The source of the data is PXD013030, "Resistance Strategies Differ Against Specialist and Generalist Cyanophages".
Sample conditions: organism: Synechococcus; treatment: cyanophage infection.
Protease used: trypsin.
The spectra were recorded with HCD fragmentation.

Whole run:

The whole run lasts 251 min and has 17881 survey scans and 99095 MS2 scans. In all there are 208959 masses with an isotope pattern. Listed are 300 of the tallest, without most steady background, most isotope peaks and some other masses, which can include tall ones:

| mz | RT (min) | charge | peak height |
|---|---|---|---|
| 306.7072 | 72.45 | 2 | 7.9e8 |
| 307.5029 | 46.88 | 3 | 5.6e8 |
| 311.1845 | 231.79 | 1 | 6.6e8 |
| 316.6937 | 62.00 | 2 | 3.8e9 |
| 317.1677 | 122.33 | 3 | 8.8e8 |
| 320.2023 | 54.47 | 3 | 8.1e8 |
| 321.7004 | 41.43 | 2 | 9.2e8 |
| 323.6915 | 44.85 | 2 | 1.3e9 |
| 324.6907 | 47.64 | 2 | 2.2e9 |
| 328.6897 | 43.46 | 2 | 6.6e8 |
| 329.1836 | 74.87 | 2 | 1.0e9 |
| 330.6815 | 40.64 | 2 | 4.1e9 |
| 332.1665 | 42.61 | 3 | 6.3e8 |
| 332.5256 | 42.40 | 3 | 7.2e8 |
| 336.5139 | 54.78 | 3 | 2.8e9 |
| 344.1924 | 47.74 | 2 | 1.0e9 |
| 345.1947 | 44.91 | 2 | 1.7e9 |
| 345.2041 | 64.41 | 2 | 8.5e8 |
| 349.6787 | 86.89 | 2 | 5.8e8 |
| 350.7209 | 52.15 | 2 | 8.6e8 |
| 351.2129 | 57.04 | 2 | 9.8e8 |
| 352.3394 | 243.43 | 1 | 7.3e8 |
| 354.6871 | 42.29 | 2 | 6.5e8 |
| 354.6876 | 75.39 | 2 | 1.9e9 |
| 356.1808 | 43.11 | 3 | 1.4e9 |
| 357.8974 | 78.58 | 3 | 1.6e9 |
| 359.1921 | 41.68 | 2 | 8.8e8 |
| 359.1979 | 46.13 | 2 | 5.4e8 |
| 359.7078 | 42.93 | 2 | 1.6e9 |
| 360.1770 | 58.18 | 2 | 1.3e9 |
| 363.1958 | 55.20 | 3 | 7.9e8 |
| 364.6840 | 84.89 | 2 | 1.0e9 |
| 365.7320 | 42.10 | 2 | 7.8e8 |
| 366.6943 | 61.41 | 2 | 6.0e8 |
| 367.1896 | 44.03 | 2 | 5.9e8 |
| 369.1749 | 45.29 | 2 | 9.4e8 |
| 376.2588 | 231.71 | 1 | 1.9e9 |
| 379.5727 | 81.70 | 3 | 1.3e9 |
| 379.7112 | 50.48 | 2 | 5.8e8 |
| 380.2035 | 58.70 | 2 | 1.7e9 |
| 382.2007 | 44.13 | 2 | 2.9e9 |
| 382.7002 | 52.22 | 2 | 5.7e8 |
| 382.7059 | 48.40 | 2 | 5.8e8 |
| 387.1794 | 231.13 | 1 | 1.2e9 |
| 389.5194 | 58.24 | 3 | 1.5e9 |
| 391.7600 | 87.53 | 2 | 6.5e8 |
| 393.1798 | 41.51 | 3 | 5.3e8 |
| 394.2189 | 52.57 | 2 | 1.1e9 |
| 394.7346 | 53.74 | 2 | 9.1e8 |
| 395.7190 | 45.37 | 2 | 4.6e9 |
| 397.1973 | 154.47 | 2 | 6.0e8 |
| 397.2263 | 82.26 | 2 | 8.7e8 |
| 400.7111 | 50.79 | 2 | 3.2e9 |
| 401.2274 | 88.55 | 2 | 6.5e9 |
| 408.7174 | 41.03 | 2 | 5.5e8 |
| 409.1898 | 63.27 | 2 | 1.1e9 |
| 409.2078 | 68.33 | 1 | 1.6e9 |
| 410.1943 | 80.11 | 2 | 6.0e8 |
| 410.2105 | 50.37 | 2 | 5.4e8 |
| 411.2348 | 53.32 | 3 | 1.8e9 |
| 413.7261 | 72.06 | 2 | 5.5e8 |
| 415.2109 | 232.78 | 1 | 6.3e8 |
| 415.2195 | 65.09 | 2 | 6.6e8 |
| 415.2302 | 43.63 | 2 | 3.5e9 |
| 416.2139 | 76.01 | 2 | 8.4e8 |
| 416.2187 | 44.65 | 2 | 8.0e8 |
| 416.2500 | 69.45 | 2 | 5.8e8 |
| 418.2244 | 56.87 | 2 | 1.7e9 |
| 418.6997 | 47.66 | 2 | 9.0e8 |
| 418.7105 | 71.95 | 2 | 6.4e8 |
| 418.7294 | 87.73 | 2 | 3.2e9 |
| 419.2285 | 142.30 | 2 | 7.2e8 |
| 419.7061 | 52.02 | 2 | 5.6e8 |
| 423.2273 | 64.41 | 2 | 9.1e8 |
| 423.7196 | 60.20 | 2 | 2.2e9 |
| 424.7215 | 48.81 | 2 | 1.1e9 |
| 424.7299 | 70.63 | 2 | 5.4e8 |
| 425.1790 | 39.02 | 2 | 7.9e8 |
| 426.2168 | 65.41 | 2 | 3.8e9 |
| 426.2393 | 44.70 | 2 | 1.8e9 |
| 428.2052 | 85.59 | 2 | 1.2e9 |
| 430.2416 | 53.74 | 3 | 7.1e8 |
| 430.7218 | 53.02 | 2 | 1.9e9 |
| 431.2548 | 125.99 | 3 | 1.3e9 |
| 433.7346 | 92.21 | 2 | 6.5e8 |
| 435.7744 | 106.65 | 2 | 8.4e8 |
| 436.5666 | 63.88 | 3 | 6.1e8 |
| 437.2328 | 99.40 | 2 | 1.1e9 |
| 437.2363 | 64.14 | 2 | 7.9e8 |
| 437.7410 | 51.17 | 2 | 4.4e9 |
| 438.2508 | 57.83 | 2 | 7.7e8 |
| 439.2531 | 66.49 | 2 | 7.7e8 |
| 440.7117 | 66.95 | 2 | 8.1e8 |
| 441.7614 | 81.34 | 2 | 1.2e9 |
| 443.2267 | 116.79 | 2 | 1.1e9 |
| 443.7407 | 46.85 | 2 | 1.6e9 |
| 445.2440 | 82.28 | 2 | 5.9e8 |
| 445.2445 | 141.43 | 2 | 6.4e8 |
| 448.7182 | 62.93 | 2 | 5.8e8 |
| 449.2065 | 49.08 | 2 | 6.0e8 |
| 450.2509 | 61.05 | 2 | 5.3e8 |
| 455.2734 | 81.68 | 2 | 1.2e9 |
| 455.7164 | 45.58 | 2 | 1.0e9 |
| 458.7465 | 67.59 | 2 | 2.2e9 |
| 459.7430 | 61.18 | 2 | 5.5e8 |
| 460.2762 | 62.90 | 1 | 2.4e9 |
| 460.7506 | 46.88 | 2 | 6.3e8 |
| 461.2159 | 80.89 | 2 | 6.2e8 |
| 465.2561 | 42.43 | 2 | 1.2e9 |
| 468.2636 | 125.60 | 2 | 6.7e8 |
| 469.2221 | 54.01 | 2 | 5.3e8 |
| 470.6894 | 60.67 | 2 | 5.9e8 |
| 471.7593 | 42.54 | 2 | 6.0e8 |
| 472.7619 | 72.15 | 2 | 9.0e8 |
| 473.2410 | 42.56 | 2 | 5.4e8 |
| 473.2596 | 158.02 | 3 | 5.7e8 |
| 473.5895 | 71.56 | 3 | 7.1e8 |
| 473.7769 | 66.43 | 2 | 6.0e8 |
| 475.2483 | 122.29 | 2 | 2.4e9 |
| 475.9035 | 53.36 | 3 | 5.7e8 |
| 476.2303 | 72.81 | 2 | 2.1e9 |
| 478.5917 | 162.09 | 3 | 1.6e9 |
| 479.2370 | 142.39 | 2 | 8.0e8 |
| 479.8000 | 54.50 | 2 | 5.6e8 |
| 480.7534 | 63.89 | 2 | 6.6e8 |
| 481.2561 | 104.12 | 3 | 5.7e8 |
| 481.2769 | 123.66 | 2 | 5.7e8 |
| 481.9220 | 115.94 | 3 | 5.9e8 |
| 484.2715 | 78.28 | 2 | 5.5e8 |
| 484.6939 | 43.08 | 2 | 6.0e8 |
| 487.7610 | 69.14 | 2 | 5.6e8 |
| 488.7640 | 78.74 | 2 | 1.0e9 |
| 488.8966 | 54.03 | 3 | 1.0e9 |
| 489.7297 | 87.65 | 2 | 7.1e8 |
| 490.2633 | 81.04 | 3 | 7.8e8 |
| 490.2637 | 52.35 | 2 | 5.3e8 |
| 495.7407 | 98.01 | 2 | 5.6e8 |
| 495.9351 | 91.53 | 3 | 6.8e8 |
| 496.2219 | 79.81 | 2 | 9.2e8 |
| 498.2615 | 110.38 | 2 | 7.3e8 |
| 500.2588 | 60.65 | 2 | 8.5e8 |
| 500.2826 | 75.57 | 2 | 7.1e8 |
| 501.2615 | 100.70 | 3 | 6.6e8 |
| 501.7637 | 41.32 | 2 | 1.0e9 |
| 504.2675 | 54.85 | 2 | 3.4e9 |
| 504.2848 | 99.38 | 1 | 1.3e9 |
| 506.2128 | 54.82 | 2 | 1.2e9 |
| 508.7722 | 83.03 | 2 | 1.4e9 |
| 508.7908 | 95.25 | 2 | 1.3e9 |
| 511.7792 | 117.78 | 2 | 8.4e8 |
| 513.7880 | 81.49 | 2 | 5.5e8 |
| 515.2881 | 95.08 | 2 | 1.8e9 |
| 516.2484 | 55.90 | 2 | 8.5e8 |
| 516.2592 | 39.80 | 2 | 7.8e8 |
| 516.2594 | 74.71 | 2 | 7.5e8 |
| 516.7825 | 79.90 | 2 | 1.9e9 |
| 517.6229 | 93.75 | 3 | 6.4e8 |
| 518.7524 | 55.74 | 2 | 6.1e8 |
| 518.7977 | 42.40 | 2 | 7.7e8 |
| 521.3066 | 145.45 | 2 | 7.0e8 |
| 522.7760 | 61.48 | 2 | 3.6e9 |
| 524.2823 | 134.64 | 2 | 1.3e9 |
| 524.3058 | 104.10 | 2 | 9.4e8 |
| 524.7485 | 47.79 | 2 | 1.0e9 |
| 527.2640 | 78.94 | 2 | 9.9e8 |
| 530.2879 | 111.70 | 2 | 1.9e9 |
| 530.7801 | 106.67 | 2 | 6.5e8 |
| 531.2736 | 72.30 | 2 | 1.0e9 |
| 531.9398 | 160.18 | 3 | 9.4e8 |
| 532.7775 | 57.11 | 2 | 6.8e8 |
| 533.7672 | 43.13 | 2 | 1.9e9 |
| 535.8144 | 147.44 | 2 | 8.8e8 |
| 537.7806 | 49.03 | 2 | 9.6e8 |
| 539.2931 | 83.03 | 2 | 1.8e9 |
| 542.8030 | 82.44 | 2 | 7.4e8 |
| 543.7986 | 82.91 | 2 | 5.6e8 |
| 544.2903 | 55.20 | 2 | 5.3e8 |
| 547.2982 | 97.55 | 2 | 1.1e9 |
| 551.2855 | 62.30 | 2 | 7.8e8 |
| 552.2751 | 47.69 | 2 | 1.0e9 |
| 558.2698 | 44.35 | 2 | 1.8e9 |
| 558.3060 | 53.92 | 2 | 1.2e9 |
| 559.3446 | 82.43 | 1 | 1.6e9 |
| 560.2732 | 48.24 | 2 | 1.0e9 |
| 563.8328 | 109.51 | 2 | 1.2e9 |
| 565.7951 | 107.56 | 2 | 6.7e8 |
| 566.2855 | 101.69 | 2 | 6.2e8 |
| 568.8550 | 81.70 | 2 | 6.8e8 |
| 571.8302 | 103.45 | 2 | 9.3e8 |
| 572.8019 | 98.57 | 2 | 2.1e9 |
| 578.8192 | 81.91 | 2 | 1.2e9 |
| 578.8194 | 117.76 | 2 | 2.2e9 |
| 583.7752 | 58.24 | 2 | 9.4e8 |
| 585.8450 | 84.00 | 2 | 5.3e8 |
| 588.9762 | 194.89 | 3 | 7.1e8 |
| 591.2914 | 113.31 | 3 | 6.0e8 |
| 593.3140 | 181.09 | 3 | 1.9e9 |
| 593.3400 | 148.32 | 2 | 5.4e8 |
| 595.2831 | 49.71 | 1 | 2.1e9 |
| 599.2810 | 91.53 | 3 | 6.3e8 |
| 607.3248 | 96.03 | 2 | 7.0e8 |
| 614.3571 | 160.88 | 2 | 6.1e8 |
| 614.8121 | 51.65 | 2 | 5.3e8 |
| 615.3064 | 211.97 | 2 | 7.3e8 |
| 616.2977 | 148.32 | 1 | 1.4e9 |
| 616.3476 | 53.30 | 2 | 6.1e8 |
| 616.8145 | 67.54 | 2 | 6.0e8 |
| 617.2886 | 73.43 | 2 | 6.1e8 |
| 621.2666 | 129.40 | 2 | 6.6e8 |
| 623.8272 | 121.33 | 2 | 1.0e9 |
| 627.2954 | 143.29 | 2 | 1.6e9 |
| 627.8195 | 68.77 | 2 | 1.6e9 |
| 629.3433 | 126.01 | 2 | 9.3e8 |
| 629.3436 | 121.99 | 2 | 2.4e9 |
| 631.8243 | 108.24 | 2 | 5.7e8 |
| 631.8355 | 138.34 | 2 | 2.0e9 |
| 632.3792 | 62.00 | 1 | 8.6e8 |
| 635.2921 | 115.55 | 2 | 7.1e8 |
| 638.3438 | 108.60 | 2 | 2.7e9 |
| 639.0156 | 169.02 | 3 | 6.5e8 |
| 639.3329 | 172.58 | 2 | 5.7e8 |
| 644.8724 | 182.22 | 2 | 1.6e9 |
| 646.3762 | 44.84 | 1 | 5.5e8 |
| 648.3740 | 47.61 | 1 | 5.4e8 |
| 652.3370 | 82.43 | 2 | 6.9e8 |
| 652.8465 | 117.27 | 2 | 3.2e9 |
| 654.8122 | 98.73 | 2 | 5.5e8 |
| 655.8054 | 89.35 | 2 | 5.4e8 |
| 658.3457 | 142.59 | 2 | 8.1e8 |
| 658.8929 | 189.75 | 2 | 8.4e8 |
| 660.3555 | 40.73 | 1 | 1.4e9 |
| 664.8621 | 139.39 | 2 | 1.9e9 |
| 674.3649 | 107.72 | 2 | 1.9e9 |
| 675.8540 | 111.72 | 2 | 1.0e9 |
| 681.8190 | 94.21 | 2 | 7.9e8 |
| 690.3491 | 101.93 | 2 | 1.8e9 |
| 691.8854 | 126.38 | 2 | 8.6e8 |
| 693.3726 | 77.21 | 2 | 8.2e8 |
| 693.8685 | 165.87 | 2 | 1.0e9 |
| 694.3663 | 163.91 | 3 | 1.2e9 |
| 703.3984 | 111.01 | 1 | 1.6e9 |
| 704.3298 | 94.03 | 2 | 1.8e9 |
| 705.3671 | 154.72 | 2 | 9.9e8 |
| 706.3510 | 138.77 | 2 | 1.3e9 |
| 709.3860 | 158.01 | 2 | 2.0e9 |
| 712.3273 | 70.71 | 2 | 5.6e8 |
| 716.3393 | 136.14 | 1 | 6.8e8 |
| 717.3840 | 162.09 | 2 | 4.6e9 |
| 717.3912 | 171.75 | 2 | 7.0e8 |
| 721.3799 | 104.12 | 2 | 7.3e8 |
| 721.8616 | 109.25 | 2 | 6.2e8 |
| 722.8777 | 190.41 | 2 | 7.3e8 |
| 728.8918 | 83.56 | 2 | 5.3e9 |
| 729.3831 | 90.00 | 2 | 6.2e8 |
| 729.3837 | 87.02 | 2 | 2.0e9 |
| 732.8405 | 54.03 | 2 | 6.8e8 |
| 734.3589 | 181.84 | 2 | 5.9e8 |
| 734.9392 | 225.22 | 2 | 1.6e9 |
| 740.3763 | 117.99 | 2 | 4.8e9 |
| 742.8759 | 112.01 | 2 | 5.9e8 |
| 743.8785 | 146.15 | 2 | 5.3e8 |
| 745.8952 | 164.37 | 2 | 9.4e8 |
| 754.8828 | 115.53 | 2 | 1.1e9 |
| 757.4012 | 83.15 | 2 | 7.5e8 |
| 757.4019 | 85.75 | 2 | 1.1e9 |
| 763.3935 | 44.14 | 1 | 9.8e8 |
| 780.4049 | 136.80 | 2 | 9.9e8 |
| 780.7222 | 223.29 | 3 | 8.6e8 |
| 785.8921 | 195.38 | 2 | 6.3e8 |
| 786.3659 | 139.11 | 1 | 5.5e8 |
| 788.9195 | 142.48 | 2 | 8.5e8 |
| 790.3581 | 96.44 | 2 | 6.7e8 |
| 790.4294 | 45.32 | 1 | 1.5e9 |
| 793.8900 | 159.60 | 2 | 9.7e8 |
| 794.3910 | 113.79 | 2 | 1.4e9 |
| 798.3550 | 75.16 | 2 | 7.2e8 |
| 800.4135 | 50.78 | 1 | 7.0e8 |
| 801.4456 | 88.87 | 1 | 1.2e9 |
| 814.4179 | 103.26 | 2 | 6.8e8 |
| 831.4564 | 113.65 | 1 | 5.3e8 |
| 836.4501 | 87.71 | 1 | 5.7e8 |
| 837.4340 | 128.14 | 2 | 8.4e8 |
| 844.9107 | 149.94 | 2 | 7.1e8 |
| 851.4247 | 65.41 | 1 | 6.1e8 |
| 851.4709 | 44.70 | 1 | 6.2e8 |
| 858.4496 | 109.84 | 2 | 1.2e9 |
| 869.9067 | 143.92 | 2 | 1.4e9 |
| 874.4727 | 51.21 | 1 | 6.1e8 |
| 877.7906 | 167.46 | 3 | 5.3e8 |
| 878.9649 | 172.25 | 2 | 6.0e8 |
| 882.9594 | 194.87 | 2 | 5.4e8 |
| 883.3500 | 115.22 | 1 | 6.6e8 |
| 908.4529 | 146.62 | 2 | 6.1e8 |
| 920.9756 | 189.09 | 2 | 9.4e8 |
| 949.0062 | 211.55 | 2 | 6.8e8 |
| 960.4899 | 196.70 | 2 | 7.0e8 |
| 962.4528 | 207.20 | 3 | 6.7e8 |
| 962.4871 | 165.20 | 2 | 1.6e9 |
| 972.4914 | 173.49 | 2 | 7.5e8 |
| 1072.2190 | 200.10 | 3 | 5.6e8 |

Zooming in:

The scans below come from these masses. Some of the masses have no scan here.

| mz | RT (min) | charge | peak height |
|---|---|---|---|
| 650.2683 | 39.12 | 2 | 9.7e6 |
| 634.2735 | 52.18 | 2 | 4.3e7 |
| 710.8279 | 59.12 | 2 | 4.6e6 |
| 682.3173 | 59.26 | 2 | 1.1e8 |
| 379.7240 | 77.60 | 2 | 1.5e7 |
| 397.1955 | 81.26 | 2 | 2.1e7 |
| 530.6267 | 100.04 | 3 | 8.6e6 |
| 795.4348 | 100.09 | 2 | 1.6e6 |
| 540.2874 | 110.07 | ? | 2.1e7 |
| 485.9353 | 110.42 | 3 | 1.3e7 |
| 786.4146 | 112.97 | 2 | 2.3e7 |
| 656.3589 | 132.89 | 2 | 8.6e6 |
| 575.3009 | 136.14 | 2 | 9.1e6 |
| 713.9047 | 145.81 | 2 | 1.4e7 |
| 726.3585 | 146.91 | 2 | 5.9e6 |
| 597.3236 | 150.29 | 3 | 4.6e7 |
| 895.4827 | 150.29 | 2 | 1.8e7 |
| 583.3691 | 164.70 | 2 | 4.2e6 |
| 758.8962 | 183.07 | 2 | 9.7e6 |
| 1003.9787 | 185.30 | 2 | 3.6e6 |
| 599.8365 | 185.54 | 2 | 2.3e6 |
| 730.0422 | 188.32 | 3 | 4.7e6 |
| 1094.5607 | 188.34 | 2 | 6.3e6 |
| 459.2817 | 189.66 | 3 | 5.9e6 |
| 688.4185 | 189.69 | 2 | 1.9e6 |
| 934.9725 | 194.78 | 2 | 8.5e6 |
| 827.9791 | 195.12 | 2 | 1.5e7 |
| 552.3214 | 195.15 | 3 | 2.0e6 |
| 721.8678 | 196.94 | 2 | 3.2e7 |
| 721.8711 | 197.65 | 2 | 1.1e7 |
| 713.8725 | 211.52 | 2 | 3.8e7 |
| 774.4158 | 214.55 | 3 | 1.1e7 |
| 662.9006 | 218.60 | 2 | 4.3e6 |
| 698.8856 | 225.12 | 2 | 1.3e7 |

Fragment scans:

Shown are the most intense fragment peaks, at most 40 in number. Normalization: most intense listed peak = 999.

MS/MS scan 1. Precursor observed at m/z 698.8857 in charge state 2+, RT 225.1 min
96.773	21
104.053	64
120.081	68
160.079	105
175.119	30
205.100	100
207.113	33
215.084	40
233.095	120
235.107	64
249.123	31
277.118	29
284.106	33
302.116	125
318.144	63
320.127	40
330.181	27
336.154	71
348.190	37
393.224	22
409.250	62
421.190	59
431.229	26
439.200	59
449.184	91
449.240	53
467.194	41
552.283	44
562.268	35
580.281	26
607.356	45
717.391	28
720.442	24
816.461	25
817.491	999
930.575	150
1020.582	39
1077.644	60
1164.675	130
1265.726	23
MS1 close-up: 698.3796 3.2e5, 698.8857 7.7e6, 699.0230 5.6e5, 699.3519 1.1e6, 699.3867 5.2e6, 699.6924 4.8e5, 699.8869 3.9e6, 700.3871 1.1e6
First choice: MTSFLPITLFAR [secure]
Ions assigned:
817.49 y7
930.58 y8
1164.68 y10
302.12 b3-H2O
233.10 b2
205.10 a2
449.18 b4-H2O
336.15 int TSF
120.08 Imm-F
104.05 Imm-M
235.11 int SF
318.14 int TSF-H2O
409.25 y7++
1077.64 y9
439.20 a4
449.24 int TSFL
607.36 y5
552.28 a5
467.19 b4
320.13 b3
215.08 b2-H2O
348.19 int SFL
562.27 b5-H2O
207.11 int SF-CO
175.12 y1
330.18 int SFL-H2O
580.28 b5
720.44 y6
1265.73 y11
393.22 y3

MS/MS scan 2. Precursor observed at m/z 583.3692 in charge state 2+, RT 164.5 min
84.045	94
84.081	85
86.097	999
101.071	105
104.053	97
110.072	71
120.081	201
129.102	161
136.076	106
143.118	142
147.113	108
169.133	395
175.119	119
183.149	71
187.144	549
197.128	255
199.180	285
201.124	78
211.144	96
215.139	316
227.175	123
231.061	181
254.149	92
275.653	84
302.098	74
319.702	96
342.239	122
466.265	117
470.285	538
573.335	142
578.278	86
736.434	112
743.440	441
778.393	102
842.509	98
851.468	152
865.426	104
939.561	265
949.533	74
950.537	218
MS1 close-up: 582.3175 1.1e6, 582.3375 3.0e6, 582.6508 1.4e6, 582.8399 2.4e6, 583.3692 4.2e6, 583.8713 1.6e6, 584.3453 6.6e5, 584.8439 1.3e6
First choice: ILPVGLAVVER [secure]
Ions assigned:
86.10 Imm-L/I
470.29 y9++
743.44 y7
199.18 a2
939.56 y9
573.34 y5
227.18 b2
175.12 y1
842.51 y8
84.05 Imm-E-H2O
254.15 int PVG

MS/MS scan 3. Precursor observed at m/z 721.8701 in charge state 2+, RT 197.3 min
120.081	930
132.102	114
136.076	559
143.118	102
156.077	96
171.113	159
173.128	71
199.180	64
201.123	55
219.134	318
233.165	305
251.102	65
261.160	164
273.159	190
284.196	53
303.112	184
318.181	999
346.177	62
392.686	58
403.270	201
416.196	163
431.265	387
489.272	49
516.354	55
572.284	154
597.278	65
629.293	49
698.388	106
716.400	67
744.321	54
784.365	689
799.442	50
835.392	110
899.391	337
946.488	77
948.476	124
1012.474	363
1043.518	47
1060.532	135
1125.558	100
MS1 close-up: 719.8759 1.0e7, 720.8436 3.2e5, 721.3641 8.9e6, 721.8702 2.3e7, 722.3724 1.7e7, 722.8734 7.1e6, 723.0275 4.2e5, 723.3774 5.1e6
First choice: GLFIIDPDGVIM[+15.9949]H [secure]
Ions assigned:
318.18 b3
120.08 Imm-F
784.37 y7
431.27 b4
1012.47 y9
899.39 y8
233.17 int LF-CO
403.27 a4
303.11 y2
261.16 int LF
416.20 y3
171.11 b2
572.28 y5
948.48 y9-CH4SO
835.39 y8-CH4SO
143.12 a2
1125.56 y10
156.08 y1
392.69 y7++
489.27 int FIID
629.29 int PDGVIM[+15.9949]

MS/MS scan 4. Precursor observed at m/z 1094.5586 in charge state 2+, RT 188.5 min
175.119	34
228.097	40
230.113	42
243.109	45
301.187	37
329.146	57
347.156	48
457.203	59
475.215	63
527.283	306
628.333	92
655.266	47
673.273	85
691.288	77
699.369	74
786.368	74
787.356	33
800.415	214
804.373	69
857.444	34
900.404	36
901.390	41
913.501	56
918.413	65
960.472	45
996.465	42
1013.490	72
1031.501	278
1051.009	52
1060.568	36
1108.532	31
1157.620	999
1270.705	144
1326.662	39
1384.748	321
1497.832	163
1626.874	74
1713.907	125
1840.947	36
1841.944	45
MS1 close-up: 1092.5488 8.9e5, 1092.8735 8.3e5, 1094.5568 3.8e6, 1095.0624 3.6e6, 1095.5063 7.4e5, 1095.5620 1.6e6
First choice: SSATQSEINLPFITATPEGPK [secure]
Ions assigned:
1157.62 y11
1384.75 y13
527.28 y5
1031.50 b10
800.42 y8
1497.83 y14
1270.71 y12
1713.91 y16
628.33 y6
673.27 b7-H2O
691.29 b7
786.37 b8-H2O
1626.87 y15
699.37 y7
1013.49 b10-H2O
804.37 b8
918.41 b9
475.22 b5
457.20 b5-H2O
329.15 b4-H2O
913.50 y9
347.16 b4
230.11 int TQ
901.39 b9-NH3
228.10 b3-H2O
301.19 y3
900.40 b9-H2O
1060.57 y10

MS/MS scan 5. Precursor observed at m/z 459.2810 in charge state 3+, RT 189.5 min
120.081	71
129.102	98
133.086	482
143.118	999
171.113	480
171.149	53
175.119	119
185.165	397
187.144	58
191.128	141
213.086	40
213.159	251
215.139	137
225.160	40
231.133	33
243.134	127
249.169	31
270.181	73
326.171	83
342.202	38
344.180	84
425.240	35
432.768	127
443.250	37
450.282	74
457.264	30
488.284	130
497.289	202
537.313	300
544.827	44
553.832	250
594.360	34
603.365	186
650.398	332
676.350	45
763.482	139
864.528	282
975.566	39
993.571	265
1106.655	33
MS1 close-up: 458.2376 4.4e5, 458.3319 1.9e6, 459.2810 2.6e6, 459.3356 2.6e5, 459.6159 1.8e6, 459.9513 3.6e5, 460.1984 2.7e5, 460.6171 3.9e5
First choice: AVVLETLLSFKR [secure]
Ions assigned:
143.12 a2
171.11 b2
185.17 int VL-CO
650.40 y5
537.31 y4
864.53 y7
993.57 y8
213.16 int VL
553.83 y9++
497.29 y8++
603.37 y10++
763.48 y6
215.14 int TL
488.28 y8-H2O++
432.77 y7++
243.13 int LE
175.12 y1
344.18 int LET
326.17 int LET-H2O
450.28 y3
270.18 b3
120.08 Imm-F
187.14 int TL-CO
544.83 y9-H2O++
975.57 y8-H2O
342.20 int VLE
443.25 int VLET
594.36 y10-H2O++
1106.66 y9
457.26 int LETL

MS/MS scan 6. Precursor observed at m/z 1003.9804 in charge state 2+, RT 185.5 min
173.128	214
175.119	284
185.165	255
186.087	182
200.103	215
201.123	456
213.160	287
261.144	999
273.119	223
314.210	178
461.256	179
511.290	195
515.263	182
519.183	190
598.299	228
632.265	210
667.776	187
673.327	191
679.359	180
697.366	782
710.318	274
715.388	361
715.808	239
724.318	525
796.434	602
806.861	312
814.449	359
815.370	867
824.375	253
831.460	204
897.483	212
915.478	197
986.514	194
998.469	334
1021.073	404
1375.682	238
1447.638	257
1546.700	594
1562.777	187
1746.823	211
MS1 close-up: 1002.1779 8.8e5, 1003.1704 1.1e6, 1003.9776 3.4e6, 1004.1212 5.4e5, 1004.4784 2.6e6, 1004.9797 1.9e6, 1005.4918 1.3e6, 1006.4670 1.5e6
First choice: ANSMDIAMDRDNLVTVIE [secure]
Ions assigned:
261.14 y2
815.37 b15-H2O++
1546.70 b14
724.32 b13++
201.12 int VT
213.16 int LV
1447.64 b13
185.17 int LV-CO
824.38 b15++
715.81 b13-NH3++
1375.68 y12
273.12 b3
173.13 int VT-CO
1746.82 b16
632.27 b6
519.18 b5
667.78 b12++
186.09 b2
461.26 y4

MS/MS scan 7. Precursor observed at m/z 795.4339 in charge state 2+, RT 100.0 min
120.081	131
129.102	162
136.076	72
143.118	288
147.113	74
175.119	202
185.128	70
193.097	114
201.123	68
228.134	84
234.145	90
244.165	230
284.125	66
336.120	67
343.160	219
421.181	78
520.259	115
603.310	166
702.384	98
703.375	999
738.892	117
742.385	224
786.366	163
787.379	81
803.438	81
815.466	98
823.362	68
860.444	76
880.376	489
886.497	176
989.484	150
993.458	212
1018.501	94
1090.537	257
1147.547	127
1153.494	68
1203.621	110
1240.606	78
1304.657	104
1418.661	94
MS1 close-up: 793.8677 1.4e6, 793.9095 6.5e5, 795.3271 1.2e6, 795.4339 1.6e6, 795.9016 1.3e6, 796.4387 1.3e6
First choice: IAPGEHVALVGPTGSGK [probable]
Ions assigned:
703.38 y15++
343.16 int PTGS
886.50 y10
603.31 y7
129.10 y1-H2O
738.89 y16++
815.47 y9
702.38 y8
421.18 int PGEH
147.11 y1
185.13 b2
284.13 int PGE
Looks chimeric with: SAQTLTEDQQAALSK, 2+, precursor 795.90. Ions: y2 234.15, y8 860.44, y9 989.48, y10 1090.54, y11 1203.62

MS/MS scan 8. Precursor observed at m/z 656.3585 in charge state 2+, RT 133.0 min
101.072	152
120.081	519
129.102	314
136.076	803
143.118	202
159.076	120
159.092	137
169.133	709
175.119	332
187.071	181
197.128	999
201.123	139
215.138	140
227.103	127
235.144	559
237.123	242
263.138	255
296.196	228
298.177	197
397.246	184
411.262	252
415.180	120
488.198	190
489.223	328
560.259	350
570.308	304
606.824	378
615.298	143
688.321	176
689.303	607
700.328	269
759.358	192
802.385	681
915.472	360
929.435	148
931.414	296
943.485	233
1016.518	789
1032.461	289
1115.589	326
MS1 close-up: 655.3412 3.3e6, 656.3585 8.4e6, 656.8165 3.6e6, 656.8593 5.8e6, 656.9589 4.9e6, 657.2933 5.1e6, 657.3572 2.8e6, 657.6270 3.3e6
First choice: VPVTLIEAGPC[+57.0215]R [secure]
Ions assigned:
197.13 b2
1016.52 y9
169.13 a2
802.39 y7
689.30 y6
606.82 y11++
915.47 y8
560.26 y5
175.12 y1
489.22 y4
1115.59 y10
411.26 int PVTL
296.20 b3
298.18 int PVT
397.25 b4
215.14 int TL
201.12 int VT

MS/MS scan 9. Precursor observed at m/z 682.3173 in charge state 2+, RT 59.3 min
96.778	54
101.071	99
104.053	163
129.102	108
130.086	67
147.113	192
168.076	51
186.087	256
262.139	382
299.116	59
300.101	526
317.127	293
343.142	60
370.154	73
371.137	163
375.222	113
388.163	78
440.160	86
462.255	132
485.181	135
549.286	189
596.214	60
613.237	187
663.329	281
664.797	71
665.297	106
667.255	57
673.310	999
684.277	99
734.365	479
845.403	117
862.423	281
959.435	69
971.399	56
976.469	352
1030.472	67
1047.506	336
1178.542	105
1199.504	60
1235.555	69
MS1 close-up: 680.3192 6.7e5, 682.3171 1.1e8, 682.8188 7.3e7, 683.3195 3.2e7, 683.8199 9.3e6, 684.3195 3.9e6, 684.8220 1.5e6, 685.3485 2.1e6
First choice: QGMANQANSSIDK [secure]
Ions assigned:
673.31 precursor-H2O++
300.10 b3-NH3
734.37 y7
262.14 y2
976.47 y9
1047.51 y10
317.13 b3
862.42 y8
663.33 y6
186.09 b2
147.11 y1
549.29 y5
613.24 b6-NH3
371.14 b4-NH3
104.05 Imm-M
485.18 b5-NH3
462.26 y4
845.40 y8-NH3
375.22 y3
129.10 y1-H2O
1178.54 y11
684.28 b7-NH3
101.07 a1
388.16 b4
370.15 b4-H2O
959.44 y9-NH3
1235.56 y12
130.09 y1-NH3
1030.47 y10-NH3
1199.50 b12-H2O
299.12 b3-H2O
971.40 b10-H2O
168.08 b2-H2O

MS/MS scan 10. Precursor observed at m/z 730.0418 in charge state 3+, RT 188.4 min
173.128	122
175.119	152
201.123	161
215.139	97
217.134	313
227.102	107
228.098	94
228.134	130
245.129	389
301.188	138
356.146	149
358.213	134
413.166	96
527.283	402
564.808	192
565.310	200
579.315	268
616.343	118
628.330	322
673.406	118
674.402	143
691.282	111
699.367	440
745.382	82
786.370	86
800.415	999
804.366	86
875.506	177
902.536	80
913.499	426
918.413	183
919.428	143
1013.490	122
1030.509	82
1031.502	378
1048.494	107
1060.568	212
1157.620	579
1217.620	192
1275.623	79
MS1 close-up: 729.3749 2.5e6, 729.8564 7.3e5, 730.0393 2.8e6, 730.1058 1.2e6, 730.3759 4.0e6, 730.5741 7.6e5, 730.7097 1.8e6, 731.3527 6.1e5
Same neutral mass as scan 4, in a different charge state and at about the same time. The peaks in common include scan 4's y3, y5, y6, y7, y8, y9, y10 and y11.
First choice: SSATQSEINLPFITATPEGPK [secure]
Ions assigned:
800.42 y8
1157.62 y11
699.37 y7
913.50 y9
527.28 y5
245.13 int PF
1031.50 b10
628.33 y6
217.13 int PF-CO
579.32 y11++
1060.57 y10
918.41 b9
301.19 y3
358.21 int LPF
228.13 int IN
1013.49 b10-H2O
227.10 int PE
215.14 int IT
228.10 b3-H2O
804.37 b8
786.37 b8-H2O
1275.62 b12

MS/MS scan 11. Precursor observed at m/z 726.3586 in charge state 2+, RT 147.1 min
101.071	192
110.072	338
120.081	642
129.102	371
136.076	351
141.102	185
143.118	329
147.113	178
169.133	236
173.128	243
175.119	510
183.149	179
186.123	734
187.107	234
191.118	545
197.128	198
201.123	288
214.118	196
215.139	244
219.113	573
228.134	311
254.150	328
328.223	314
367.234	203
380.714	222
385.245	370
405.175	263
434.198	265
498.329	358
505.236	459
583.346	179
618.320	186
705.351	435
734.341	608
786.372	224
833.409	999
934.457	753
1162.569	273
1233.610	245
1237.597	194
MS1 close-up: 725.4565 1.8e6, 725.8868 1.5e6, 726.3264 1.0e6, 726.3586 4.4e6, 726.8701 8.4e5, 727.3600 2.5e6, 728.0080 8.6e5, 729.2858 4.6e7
First choice: AFADLTQSIAGSDR [secure]
Ions assigned:
833.41 y8
934.46 y9
120.08 Imm-F
219.11 b2
191.12 a2
175.12 y1
505.24 y5
705.35 y7
201.12 int SI
1162.57 b12
434.20 y4
405.18 b4
1233.61 y12
215.14 int LT
173.13 int SI-CO
197.13 int LT-H2O
101.07 Imm-Q
618.32 y6

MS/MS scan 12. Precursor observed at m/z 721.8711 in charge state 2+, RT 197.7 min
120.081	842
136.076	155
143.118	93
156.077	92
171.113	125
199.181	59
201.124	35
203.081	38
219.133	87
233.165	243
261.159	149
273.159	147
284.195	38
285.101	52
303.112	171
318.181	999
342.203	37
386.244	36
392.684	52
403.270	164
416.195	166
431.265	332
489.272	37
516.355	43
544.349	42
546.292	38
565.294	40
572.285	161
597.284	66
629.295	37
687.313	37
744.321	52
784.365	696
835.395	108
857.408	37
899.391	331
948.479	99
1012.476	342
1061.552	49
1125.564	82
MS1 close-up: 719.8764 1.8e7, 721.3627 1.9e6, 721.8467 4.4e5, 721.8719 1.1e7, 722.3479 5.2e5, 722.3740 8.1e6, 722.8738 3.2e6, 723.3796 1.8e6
The same precursor as scan 3 and at about the same time. Recurring here: that scan's y2, y3, y5, y7, y7++, y8, y9 and y10.
First choice: GLFIIDPDGVIM[+15.9949]H [secure]
Ions assigned:
318.18 b3
120.08 Imm-F
784.37 y7
1012.48 y9
431.27 b4
899.39 y8
233.17 int LF-CO
303.11 y2
416.20 y3
403.27 a4
572.29 y5
261.16 int LF
171.11 b2
835.40 y8-CH4SO
948.48 y9-CH4SO
143.12 a2
156.08 y1
1125.56 y10
285.10 y2-H2O
392.68 y7++
516.36 a5
544.35 b5
489.27 int FIID
687.31 y6
342.20 int IID
629.30 int PDGVIM[+15.9949]

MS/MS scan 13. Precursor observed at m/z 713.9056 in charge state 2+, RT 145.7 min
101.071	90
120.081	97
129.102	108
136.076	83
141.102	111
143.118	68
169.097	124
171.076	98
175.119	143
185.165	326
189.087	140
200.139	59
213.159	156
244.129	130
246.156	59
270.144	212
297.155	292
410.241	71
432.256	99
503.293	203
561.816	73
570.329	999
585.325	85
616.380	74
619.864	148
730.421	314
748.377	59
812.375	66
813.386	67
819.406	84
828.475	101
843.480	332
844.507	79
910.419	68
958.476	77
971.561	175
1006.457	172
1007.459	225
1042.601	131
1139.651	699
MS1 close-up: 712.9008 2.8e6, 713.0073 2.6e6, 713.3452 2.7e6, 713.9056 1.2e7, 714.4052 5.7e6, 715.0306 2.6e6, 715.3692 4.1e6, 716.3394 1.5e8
First choice: TSVPAQINLASVAR [secure]
Ions assigned:
570.33 y11++
1139.65 y11
730.42 y7
297.16 int PAQ
270.14 b3-H2O
503.29 y5
971.56 y9
619.86 y12++
175.12 y1
189.09 b2
1042.60 y10
169.10 int PA
141.10 int PA-CO
432.26 y4
171.08 b2-H2O
101.07 Imm-Q
616.38 y6
561.82 y11-NH3++
410.24 int PAQI
246.16 y2

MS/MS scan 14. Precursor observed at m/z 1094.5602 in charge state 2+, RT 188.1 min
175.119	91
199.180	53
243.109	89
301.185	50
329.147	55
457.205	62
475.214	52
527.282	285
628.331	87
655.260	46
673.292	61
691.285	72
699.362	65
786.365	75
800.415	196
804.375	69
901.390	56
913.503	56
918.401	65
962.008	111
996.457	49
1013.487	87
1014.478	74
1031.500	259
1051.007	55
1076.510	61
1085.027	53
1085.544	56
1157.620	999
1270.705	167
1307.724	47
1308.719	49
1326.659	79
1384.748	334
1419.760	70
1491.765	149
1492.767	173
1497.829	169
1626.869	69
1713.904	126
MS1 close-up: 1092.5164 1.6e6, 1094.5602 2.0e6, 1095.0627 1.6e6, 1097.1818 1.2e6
Same neutral mass as scan 10, at another charge and at about the same time. Shared peaks include that scan's b10, y3, y5, y6, y7, y8, y9 and y11.
First choice: SSATQSEINLPFITATPEGPK [secure]
Ions assigned:
1157.62 y11
1384.75 y13
527.28 y5
1031.50 b10
800.42 y8
1497.83 y14
1270.71 y12
1713.90 y16
628.33 y6
1013.49 b10-H2O
786.37 b8-H2O
1014.48 b10-NH3
691.29 b7
1626.87 y15
804.38 b8
699.36 y7
457.21 b5-H2O
901.39 b9-NH3
913.50 y9
329.15 b4-H2O
475.21 b5
301.19 y3

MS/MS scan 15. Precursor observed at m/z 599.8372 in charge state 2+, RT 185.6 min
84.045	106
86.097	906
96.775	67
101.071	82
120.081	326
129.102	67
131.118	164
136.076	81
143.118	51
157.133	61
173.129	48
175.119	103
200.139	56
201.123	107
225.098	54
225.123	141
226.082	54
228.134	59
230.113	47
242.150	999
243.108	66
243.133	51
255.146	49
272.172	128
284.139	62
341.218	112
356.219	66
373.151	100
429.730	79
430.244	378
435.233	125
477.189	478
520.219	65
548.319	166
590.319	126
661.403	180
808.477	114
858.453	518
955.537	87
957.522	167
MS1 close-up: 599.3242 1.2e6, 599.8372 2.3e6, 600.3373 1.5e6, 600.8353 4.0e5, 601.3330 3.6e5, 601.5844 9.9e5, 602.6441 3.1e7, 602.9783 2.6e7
First choice: LQVPSMLPWK [probable]
Ions assigned:
242.15 b2
86.10 Imm-L/I
858.45 y7
430.24 y3
957.52 y8
225.12 b2-NH3
341.22 b3
84.05 Imm-Q-NH3
101.07 Imm-Q
429.73 y7++
129.10 y1-H2O
284.14 int PW
228.13 int QV
200.14 int QV-CO

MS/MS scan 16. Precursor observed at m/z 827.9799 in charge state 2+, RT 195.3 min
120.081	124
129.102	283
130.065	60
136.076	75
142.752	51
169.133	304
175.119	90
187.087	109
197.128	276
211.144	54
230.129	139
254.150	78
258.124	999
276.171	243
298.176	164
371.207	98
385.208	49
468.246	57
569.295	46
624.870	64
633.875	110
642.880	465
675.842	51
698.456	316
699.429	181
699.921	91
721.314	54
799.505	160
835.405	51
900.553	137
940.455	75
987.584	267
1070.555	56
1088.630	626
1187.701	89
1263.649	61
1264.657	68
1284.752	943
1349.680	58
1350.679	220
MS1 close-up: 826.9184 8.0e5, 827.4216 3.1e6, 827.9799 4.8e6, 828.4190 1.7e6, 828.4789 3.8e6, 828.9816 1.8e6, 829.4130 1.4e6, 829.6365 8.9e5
First choice: AWLPVTSTTPVITLR [secure]
Ions assigned:
258.12 b2
1284.75 y12
1088.63 y10
642.88 y12++
698.46 y6
169.13 int PV-CO
197.13 int PV
987.58 y9
298.18 int PVT
799.51 y7
230.13 a2
900.55 y8
633.88 y12-H2O++
371.21 b3
175.12 y1
1187.70 y11
211.14 int LP
385.21 int PVTS

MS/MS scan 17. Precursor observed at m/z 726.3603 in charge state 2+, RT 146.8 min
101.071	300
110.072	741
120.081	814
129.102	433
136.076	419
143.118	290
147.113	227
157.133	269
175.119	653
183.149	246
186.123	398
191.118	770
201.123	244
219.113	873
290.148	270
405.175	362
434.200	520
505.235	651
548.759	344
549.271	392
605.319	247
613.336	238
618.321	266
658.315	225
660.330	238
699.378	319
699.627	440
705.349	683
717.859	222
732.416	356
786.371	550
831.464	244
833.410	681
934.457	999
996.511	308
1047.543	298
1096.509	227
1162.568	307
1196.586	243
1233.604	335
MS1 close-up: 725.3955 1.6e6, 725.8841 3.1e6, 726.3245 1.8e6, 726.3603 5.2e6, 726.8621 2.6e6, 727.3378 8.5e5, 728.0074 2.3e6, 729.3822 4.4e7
Same precursor as scan 11 and at about the same time. Recurring here: that scan's y1, y4, y5, y6, y7, y8, y9 and y12.
First choice: AFADLTQSIAGSDR [secure]
Ions assigned:
934.46 y9
219.11 b2
120.08 Imm-F
191.12 a2
705.35 y7
833.41 y8
175.12 y1
505.24 y5
434.20 y4
405.18 b4
1233.60 y12
1162.57 b12
101.07 Imm-Q
1047.54 y10
290.15 b3
618.32 y6
201.12 int SI

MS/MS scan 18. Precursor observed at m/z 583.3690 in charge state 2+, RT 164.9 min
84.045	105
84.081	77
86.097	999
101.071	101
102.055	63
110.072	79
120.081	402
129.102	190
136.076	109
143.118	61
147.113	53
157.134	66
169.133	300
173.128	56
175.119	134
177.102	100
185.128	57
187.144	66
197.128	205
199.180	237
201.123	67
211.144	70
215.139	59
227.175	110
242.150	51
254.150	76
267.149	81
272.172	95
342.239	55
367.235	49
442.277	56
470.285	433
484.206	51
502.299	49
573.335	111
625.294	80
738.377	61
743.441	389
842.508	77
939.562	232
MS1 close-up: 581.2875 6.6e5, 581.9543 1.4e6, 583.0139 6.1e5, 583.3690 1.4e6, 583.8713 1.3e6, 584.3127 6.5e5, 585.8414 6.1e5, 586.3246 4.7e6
The same precursor as scan 2 and at about the same time. Recurring here: scan 2's b2, y1, y5, y7, y8, y9 and y9++.
First choice: ILPVGLAVVER [secure]
Ions assigned:
86.10 Imm-L/I
470.29 y9++
743.44 y7
169.13 int PV-CO
199.18 a2
939.56 y9
197.13 int PV
175.12 y1
573.34 y5
227.18 b2
84.05 Imm-E-H2O
842.51 y8
254.15 int PVG
211.14 int LP
157.13 int LA-CO
102.06 Imm-E
185.13 int LA
242.15 int GLA
367.24 int LPVG
502.30 y4

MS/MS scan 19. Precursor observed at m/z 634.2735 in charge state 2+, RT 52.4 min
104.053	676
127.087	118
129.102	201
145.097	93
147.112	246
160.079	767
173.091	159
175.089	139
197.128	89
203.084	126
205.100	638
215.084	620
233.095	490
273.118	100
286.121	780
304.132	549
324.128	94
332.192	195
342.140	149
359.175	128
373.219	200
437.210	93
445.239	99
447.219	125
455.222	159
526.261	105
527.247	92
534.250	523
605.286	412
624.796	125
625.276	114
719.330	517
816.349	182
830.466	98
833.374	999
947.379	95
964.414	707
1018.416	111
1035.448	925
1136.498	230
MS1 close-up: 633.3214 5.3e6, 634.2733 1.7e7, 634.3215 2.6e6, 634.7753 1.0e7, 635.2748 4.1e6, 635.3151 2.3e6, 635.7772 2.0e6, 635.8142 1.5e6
First choice: MTAMNNASDNAK [secure]
Ions assigned:
833.37 y8
1035.45 y10
286.12 b3-H2O
964.41 y9
104.05 Imm-M
205.10 a2
215.08 b2-H2O
304.13 b3
534.25 y5
719.33 y7
233.10 b2
605.29 y6
147.11 y1
1136.50 y11
129.10 y1-H2O
332.19 y3
816.35 y8-NH3
173.09 int TA
175.09 int AM-CO
203.08 int AM
447.22 y4
1018.42 y10-NH3
273.12 int NAS
947.38 y9-NH3
145.10 int TA-CO

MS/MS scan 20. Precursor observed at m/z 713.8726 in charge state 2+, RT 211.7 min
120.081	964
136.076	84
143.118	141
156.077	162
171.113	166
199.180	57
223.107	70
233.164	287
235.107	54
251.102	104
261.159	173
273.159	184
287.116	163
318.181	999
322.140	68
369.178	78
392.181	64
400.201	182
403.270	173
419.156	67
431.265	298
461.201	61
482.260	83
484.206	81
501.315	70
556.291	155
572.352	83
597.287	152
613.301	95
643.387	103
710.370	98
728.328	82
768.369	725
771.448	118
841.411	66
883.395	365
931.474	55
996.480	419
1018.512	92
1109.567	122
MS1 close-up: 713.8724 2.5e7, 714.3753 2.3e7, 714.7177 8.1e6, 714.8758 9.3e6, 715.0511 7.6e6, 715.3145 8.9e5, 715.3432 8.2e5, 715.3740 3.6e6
Against scan 3, the neutral mass is about 15.99 Da lighter. The peaks in common include that scan's b2, b3, b4 and y1. Shifted by that mass: scan 3's y2 to 287.12, y3 to 400.20, y5 to 556.29, y7 to 768.37, y8 to 883.40.
First choice: GLFIIDPDGVIMH [secure]
Ions assigned:
318.18 b3
120.08 Imm-F
768.37 y7
996.48 y9
883.40 y8
431.27 b4
233.16 int LF-CO
400.20 y3
261.16 int LF
403.27 a4
171.11 b2
287.12 y2
156.08 y1
556.29 y5
143.12 a2
1109.57 y10
613.30 int PDGVIM
482.26 int PDGVI
369.18 int PDGV

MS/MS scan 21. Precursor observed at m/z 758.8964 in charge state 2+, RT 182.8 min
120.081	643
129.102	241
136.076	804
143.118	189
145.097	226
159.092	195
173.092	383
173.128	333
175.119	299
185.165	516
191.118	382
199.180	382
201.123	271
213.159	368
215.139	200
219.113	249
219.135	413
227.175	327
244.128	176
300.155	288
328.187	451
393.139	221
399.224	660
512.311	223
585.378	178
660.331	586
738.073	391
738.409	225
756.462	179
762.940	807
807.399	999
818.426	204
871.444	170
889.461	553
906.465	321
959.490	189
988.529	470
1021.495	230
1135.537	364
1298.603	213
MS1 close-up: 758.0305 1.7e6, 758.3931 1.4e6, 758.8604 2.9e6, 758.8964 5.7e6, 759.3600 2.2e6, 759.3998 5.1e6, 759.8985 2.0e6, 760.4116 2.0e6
First choice: VLDAITDLQNNTSI [probable]
Ions assigned:
399.22 b4
185.17 a2
328.19 b3
219.14 y2
213.16 b2
201.12 y2-H2O
512.31 b5

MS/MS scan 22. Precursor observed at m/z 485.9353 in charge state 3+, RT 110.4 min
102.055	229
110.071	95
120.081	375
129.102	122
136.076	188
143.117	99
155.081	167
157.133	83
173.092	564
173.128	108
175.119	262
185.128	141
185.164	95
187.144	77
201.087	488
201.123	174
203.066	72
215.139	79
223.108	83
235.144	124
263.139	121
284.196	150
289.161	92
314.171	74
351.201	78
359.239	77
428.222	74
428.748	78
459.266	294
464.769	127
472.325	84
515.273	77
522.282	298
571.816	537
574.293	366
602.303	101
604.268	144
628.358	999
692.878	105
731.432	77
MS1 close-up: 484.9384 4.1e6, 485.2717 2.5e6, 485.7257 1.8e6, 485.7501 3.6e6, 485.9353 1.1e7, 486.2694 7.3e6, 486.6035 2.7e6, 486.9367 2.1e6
First choice: AELVDRDGQLLAR [secure]
Ions assigned:
628.36 y11++
173.09 a2
571.82 y10++
201.09 b2
522.28 y9++
175.12 y1
102.06 Imm-E
185.13 int LA
464.77 y8++
692.88 y12++
472.33 y4
157.13 int LA-CO
359.24 y3
314.17 b3

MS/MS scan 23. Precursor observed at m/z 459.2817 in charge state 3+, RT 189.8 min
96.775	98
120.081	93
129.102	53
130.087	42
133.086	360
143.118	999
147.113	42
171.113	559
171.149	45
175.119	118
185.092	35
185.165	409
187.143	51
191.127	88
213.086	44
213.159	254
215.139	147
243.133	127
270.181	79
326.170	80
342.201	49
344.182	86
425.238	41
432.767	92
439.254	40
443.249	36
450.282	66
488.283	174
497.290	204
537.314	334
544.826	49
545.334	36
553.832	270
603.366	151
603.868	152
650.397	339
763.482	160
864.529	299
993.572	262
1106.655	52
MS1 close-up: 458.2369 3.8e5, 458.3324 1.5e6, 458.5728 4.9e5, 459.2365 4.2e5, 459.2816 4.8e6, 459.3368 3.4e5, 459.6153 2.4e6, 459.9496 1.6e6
Same precursor as scan 5 and at about the same time. Recurring here: scan 5's y6, y7, y7++, y8, y8++, y9, y9++ and y10++.
First choice: AVVLETLLSFKR [secure]
Ions assigned:
143.12 a2
171.11 b2
185.17 int VL-CO
650.40 y5
537.31 y4
864.53 y7
553.83 y9++
993.57 y8
213.16 int VL
497.29 y8++
488.28 y8-H2O++
763.48 y6
603.87 y10++ isotope
603.37 y10++
215.14 int TL
243.13 int LE
175.12 y1
120.08 Imm-F
432.77 y7++
344.18 int LET
326.17 int LET-H2O
270.18 b3
450.28 y3
1106.66 y9
187.14 int TL-CO
342.20 int VLE
544.83 y9-H2O++
443.25 int VLET

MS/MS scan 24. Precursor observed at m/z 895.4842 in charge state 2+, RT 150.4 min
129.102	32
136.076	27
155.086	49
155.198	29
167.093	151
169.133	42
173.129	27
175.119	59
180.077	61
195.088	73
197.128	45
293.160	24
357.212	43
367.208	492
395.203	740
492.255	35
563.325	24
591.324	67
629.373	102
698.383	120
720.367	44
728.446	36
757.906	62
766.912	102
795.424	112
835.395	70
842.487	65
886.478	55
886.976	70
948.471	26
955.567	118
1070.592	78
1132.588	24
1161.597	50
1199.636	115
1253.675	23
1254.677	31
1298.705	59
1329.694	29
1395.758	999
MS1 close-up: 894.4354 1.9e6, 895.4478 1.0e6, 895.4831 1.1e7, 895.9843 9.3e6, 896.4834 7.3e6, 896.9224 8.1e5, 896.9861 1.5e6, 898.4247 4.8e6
First choice: SLGHPVEDLNVGGGLGIR [secure]
Ions assigned:
1395.76 y14
395.20 b4
367.21 a4
167.09 int GH-CO
698.38 y14++
955.57 y10
1199.64 y12
795.42 y16++
766.91 y15++
629.37 y7
1070.59 y11
195.09 int GH
835.40 b8
886.98 precursor-NH3++
591.32 b6
842.49 y9
757.91 y15-H2O++
175.12 y1
1298.71 y13
886.48 precursor-H2O++
1161.60 b11
197.13 int PV
720.37 b7
169.13 int PV-CO
728.45 y8
492.26 b5
173.13 a2
948.47 b9

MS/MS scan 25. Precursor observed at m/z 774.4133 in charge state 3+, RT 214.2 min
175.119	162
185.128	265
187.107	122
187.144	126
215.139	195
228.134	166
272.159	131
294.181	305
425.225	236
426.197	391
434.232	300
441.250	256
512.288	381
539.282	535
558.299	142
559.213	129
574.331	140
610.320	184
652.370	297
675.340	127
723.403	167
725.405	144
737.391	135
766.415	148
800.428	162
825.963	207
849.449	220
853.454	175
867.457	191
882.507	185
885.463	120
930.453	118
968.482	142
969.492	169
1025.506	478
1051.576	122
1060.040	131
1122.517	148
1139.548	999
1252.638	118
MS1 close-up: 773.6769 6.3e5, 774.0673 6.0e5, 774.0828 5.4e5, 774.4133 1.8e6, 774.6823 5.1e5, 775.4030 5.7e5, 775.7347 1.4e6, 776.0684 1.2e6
First choice: SALLLAALTADGTTTVIEPAQSR plus a sodium ion in place of a proton (+21.982 Da), site not determined [outside chance]
Ions assigned:
441.25 y8-H2O++
800.43 y7
175.12 y1
558.30 y5
272.16 b3

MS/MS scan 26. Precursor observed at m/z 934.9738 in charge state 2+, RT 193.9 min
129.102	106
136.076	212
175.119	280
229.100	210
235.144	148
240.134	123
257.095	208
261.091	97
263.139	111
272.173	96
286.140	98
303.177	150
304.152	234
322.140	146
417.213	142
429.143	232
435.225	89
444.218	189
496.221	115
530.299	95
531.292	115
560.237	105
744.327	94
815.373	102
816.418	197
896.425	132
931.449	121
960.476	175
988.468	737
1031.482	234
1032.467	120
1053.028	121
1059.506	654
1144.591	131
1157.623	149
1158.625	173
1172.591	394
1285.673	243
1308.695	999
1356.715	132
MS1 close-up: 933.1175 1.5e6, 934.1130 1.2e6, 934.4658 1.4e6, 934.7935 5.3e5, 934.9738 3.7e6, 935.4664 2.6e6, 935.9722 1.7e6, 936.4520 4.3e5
First choice: YVSYALLAGDAS[+27.9949]VLQDR [probable]
Ions assigned:
988.47 y9
1059.51 y10
1172.59 y11
175.12 y1
1285.67 y12
136.08 Imm-Y
816.42 y7
235.14 a2
322.14 int SYA
1356.72 y13
931.45 y8
531.29 y4
263.14 b2
286.14 int AS[+27.9949]V
435.23 int SYAL

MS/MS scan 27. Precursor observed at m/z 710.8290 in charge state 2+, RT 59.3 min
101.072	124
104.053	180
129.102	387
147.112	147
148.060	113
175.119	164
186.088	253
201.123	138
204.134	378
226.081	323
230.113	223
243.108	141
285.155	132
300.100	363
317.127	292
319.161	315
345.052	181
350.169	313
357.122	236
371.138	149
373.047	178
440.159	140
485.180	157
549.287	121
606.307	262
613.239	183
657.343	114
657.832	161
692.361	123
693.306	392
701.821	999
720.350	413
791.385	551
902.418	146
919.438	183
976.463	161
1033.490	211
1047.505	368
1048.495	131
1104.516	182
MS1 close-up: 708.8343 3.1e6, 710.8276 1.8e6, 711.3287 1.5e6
Compared with scan 9, this peptide measures about 57.02 Da heavier. Shared peaks include scan 9's b2, b3 and y1. Shifted by that mass: scan 9's y2 to 319.16, y5 to 606.31, y6 to 720.35, y7 to 791.39, y8 to 919.44.
First choice: QGMANQANSSID[+57.0215]K [favoured]
Ions assigned:
701.82 precursor-H2O++
791.39 y7
720.35 y6
129.10 y1-H2O
300.10 b3-NH3
319.16 y2
317.13 b3
606.31 y5
186.09 b2
1033.49 y9
919.44 y8
613.24 b6-NH3
1104.52 y10
104.05 Imm-M
485.18 b5-NH3
371.14 b4-NH3
147.11 y1
902.42 y8-NH3
243.11 int NQ
201.12 int SI
101.07 a1

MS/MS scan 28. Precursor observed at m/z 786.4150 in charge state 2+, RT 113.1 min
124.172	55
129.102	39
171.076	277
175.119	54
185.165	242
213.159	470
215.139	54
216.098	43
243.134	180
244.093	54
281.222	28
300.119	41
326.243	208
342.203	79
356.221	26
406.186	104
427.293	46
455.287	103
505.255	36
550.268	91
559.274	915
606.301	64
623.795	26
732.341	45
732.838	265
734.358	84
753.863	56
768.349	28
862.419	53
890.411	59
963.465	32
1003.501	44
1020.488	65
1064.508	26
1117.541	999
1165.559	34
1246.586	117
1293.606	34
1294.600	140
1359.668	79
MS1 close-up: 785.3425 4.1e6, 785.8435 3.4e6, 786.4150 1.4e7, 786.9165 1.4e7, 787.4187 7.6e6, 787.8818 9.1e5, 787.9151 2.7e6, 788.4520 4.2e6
First choice: LVLEPGTQQTVAC[+57.0215]R [secure]
Ions assigned:
1117.54 y10
559.27 y10++
213.16 b2
185.17 a2
326.24 b3
243.13 int LE
1246.59 y11
406.19 y3
455.29 b4
550.27 y10-H2O++
734.36 y6
342.20 int VLE
1359.67 y12
1020.49 y9
606.30 y5
215.14 int LE-CO
175.12 y1
862.42 y7
427.29 a4
505.26 y4
963.47 y8
623.80 y11++

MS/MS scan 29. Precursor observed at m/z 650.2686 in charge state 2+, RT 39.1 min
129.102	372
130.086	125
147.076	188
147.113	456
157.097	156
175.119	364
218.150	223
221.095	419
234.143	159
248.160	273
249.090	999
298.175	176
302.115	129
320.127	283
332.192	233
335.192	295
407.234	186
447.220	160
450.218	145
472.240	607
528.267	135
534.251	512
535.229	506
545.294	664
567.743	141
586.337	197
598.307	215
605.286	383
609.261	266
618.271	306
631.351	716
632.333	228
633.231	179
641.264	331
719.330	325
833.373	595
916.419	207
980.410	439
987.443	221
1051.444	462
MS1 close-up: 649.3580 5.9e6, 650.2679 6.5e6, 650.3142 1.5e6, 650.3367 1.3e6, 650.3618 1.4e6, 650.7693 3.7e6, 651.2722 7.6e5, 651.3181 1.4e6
Relative to scan 19, the neutral mass is about 31.99 Da heavier. Shared peaks include that scan's y1, y3, y4, y5, y6, y7 and y8.
First choice: M[+15.9949]TAM[+15.9949]NNASDNAK [secure]
Ions assigned:
249.09 b2
833.37 y8
534.25 y5
1051.44 y10
147.11 y1
980.41 y9
221.10 a2
605.29 y6
129.10 y1-H2O
641.26 precursor-H2O++
719.33 y7
618.27 precursor-CH4SO++
320.13 b3
332.19 y3
218.15 y2
987.44 y10-CH4SO
447.22 y4
567.74 y11-H2O++
302.12 b3-H2O
130.09 y1-NH3

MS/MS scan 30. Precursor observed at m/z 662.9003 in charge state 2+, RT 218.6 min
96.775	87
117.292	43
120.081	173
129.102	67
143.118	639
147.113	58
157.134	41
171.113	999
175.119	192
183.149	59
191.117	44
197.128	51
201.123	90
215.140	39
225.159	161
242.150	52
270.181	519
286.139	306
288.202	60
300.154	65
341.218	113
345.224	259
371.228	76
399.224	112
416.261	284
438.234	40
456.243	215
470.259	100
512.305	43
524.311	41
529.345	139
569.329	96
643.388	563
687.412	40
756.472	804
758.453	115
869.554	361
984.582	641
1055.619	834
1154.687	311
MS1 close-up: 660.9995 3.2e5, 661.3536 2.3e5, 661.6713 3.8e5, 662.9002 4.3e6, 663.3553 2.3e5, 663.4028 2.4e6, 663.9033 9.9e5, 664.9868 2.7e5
First choice: AVVADILNIAGIR [secure]
Ions assigned:
171.11 b2
1055.62 y10
756.47 y7
984.58 y9
143.12 a2
643.39 y6
270.18 b3
869.55 y8
1154.69 y11
286.14 int VAD
416.26 y4
345.22 y3
456.24 b5
175.12 y1
529.35 y5
341.22 b4
399.22 int VADI
569.33 b6
300.15 int ADI
288.20 y2
242.15 int IAG
438.23 b5-H2O

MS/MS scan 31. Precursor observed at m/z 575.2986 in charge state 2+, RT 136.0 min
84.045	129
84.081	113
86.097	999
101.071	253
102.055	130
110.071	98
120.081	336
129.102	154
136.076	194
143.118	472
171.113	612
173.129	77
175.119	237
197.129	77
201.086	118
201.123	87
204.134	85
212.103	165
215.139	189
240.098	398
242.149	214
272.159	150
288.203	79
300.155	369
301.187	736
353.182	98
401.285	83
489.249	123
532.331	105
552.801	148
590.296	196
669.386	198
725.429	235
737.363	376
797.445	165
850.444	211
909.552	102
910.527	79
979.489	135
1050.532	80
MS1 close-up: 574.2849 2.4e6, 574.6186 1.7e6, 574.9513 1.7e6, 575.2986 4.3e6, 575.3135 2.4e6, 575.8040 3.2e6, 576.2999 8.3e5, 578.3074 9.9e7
First choice: VAEIFTGMPGK [probable]
Ions assigned:
86.10 Imm-L/I
301.19 y3
171.11 b2
143.12 a2
737.36 y7
300.16 b3
120.08 Imm-F
850.44 y8
590.30 y6
129.10 y1-H2O
272.16 a3
979.49 y9
102.06 Imm-E
84.05 Imm-E-H2O
489.25 y5
201.09 int AE
84.08 Imm-K-NH3
204.13 y2
1050.53 y10

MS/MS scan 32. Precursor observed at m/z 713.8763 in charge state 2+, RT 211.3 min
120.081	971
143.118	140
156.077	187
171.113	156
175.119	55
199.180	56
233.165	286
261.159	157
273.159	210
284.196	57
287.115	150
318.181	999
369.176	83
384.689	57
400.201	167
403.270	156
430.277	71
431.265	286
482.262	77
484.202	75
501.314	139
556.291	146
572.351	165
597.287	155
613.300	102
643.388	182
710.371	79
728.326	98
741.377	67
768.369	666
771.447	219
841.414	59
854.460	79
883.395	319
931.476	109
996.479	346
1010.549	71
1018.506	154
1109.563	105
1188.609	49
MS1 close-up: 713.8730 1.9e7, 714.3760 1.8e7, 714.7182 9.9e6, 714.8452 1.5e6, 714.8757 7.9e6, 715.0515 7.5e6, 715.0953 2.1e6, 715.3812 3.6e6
The same precursor as scan 20 and at about the same time. Shared peaks include scan 20's y1, y2, y3, y5, y7, y8, y9 and y10.
First choice: GLFIIDPDGVIMH [secure]
Ions assigned:
318.18 b3
120.08 Imm-F
768.37 y7
996.48 y9
883.40 y8
233.17 int LF-CO
431.27 b4
156.08 y1
400.20 y3
261.16 int LF
171.11 b2
403.27 a4
287.12 y2
556.29 y5
143.12 a2
1109.56 y10
613.30 int PDGVIM
369.18 int PDGV
482.26 int PDGVI
384.69 y7++

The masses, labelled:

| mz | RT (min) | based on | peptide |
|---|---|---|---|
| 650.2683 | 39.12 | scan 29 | M[+15.9949]TAM[+15.9949]NNASDNAK |
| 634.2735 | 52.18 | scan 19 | MTAMNNASDNAK |
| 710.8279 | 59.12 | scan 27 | QGMANQANSSID[+57.0215]K (uncertain) |
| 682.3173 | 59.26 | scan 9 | QGMANQANSSIDK |
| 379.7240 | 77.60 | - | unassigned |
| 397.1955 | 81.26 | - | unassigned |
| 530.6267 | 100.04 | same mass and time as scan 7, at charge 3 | IAPGEHVALVGPTGSGK |
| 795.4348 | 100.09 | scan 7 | IAPGEHVALVGPTGSGK |
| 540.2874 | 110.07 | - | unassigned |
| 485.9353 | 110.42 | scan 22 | AELVDRDGQLLAR |
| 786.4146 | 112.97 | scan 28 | LVLEPGTQQTVAC[+57.0215]R |
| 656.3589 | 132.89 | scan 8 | VPVTLIEAGPC[+57.0215]R |
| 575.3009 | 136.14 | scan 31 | VAEIFTGMPGK |
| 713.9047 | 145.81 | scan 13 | TSVPAQINLASVAR |
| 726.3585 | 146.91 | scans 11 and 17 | AFADLTQSIAGSDR |
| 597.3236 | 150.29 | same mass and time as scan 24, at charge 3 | SLGHPVEDLNVGGGLGIR |
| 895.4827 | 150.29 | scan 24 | SLGHPVEDLNVGGGLGIR |
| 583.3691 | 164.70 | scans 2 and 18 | ILPVGLAVVER |
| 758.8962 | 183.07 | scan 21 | VLDAITDLQNNTSI |
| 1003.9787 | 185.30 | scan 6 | ANSMDIAMDRDNLVTVIE |
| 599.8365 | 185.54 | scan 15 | LQVPSMLPWK |
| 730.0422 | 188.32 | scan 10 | SSATQSEINLPFITATPEGPK |
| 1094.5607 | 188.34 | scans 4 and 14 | SSATQSEINLPFITATPEGPK |
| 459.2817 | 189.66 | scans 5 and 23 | AVVLETLLSFKR |
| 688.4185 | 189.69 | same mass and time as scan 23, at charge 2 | AVVLETLLSFKR |
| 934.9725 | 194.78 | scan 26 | YVSYALLAGDAS[+27.9949]VLQDR |
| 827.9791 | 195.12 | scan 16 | AWLPVTSTTPVITLR |
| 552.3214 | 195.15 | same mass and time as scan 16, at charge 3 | AWLPVTSTTPVITLR |
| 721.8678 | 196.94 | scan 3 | GLFIIDPDGVIM[+15.9949]H |
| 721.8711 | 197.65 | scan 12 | GLFIIDPDGVIM[+15.9949]H |
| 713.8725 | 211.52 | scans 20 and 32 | GLFIIDPDGVIMH |
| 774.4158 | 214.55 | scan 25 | SALLLAALTADGTTTVIEPAQSR with a sodium ion in place of a proton (+21.982 Da); the site is not settled (only a guess) |
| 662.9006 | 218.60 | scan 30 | AVVADILNIAGIR |
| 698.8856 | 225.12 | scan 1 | MTSFLPITLFAR |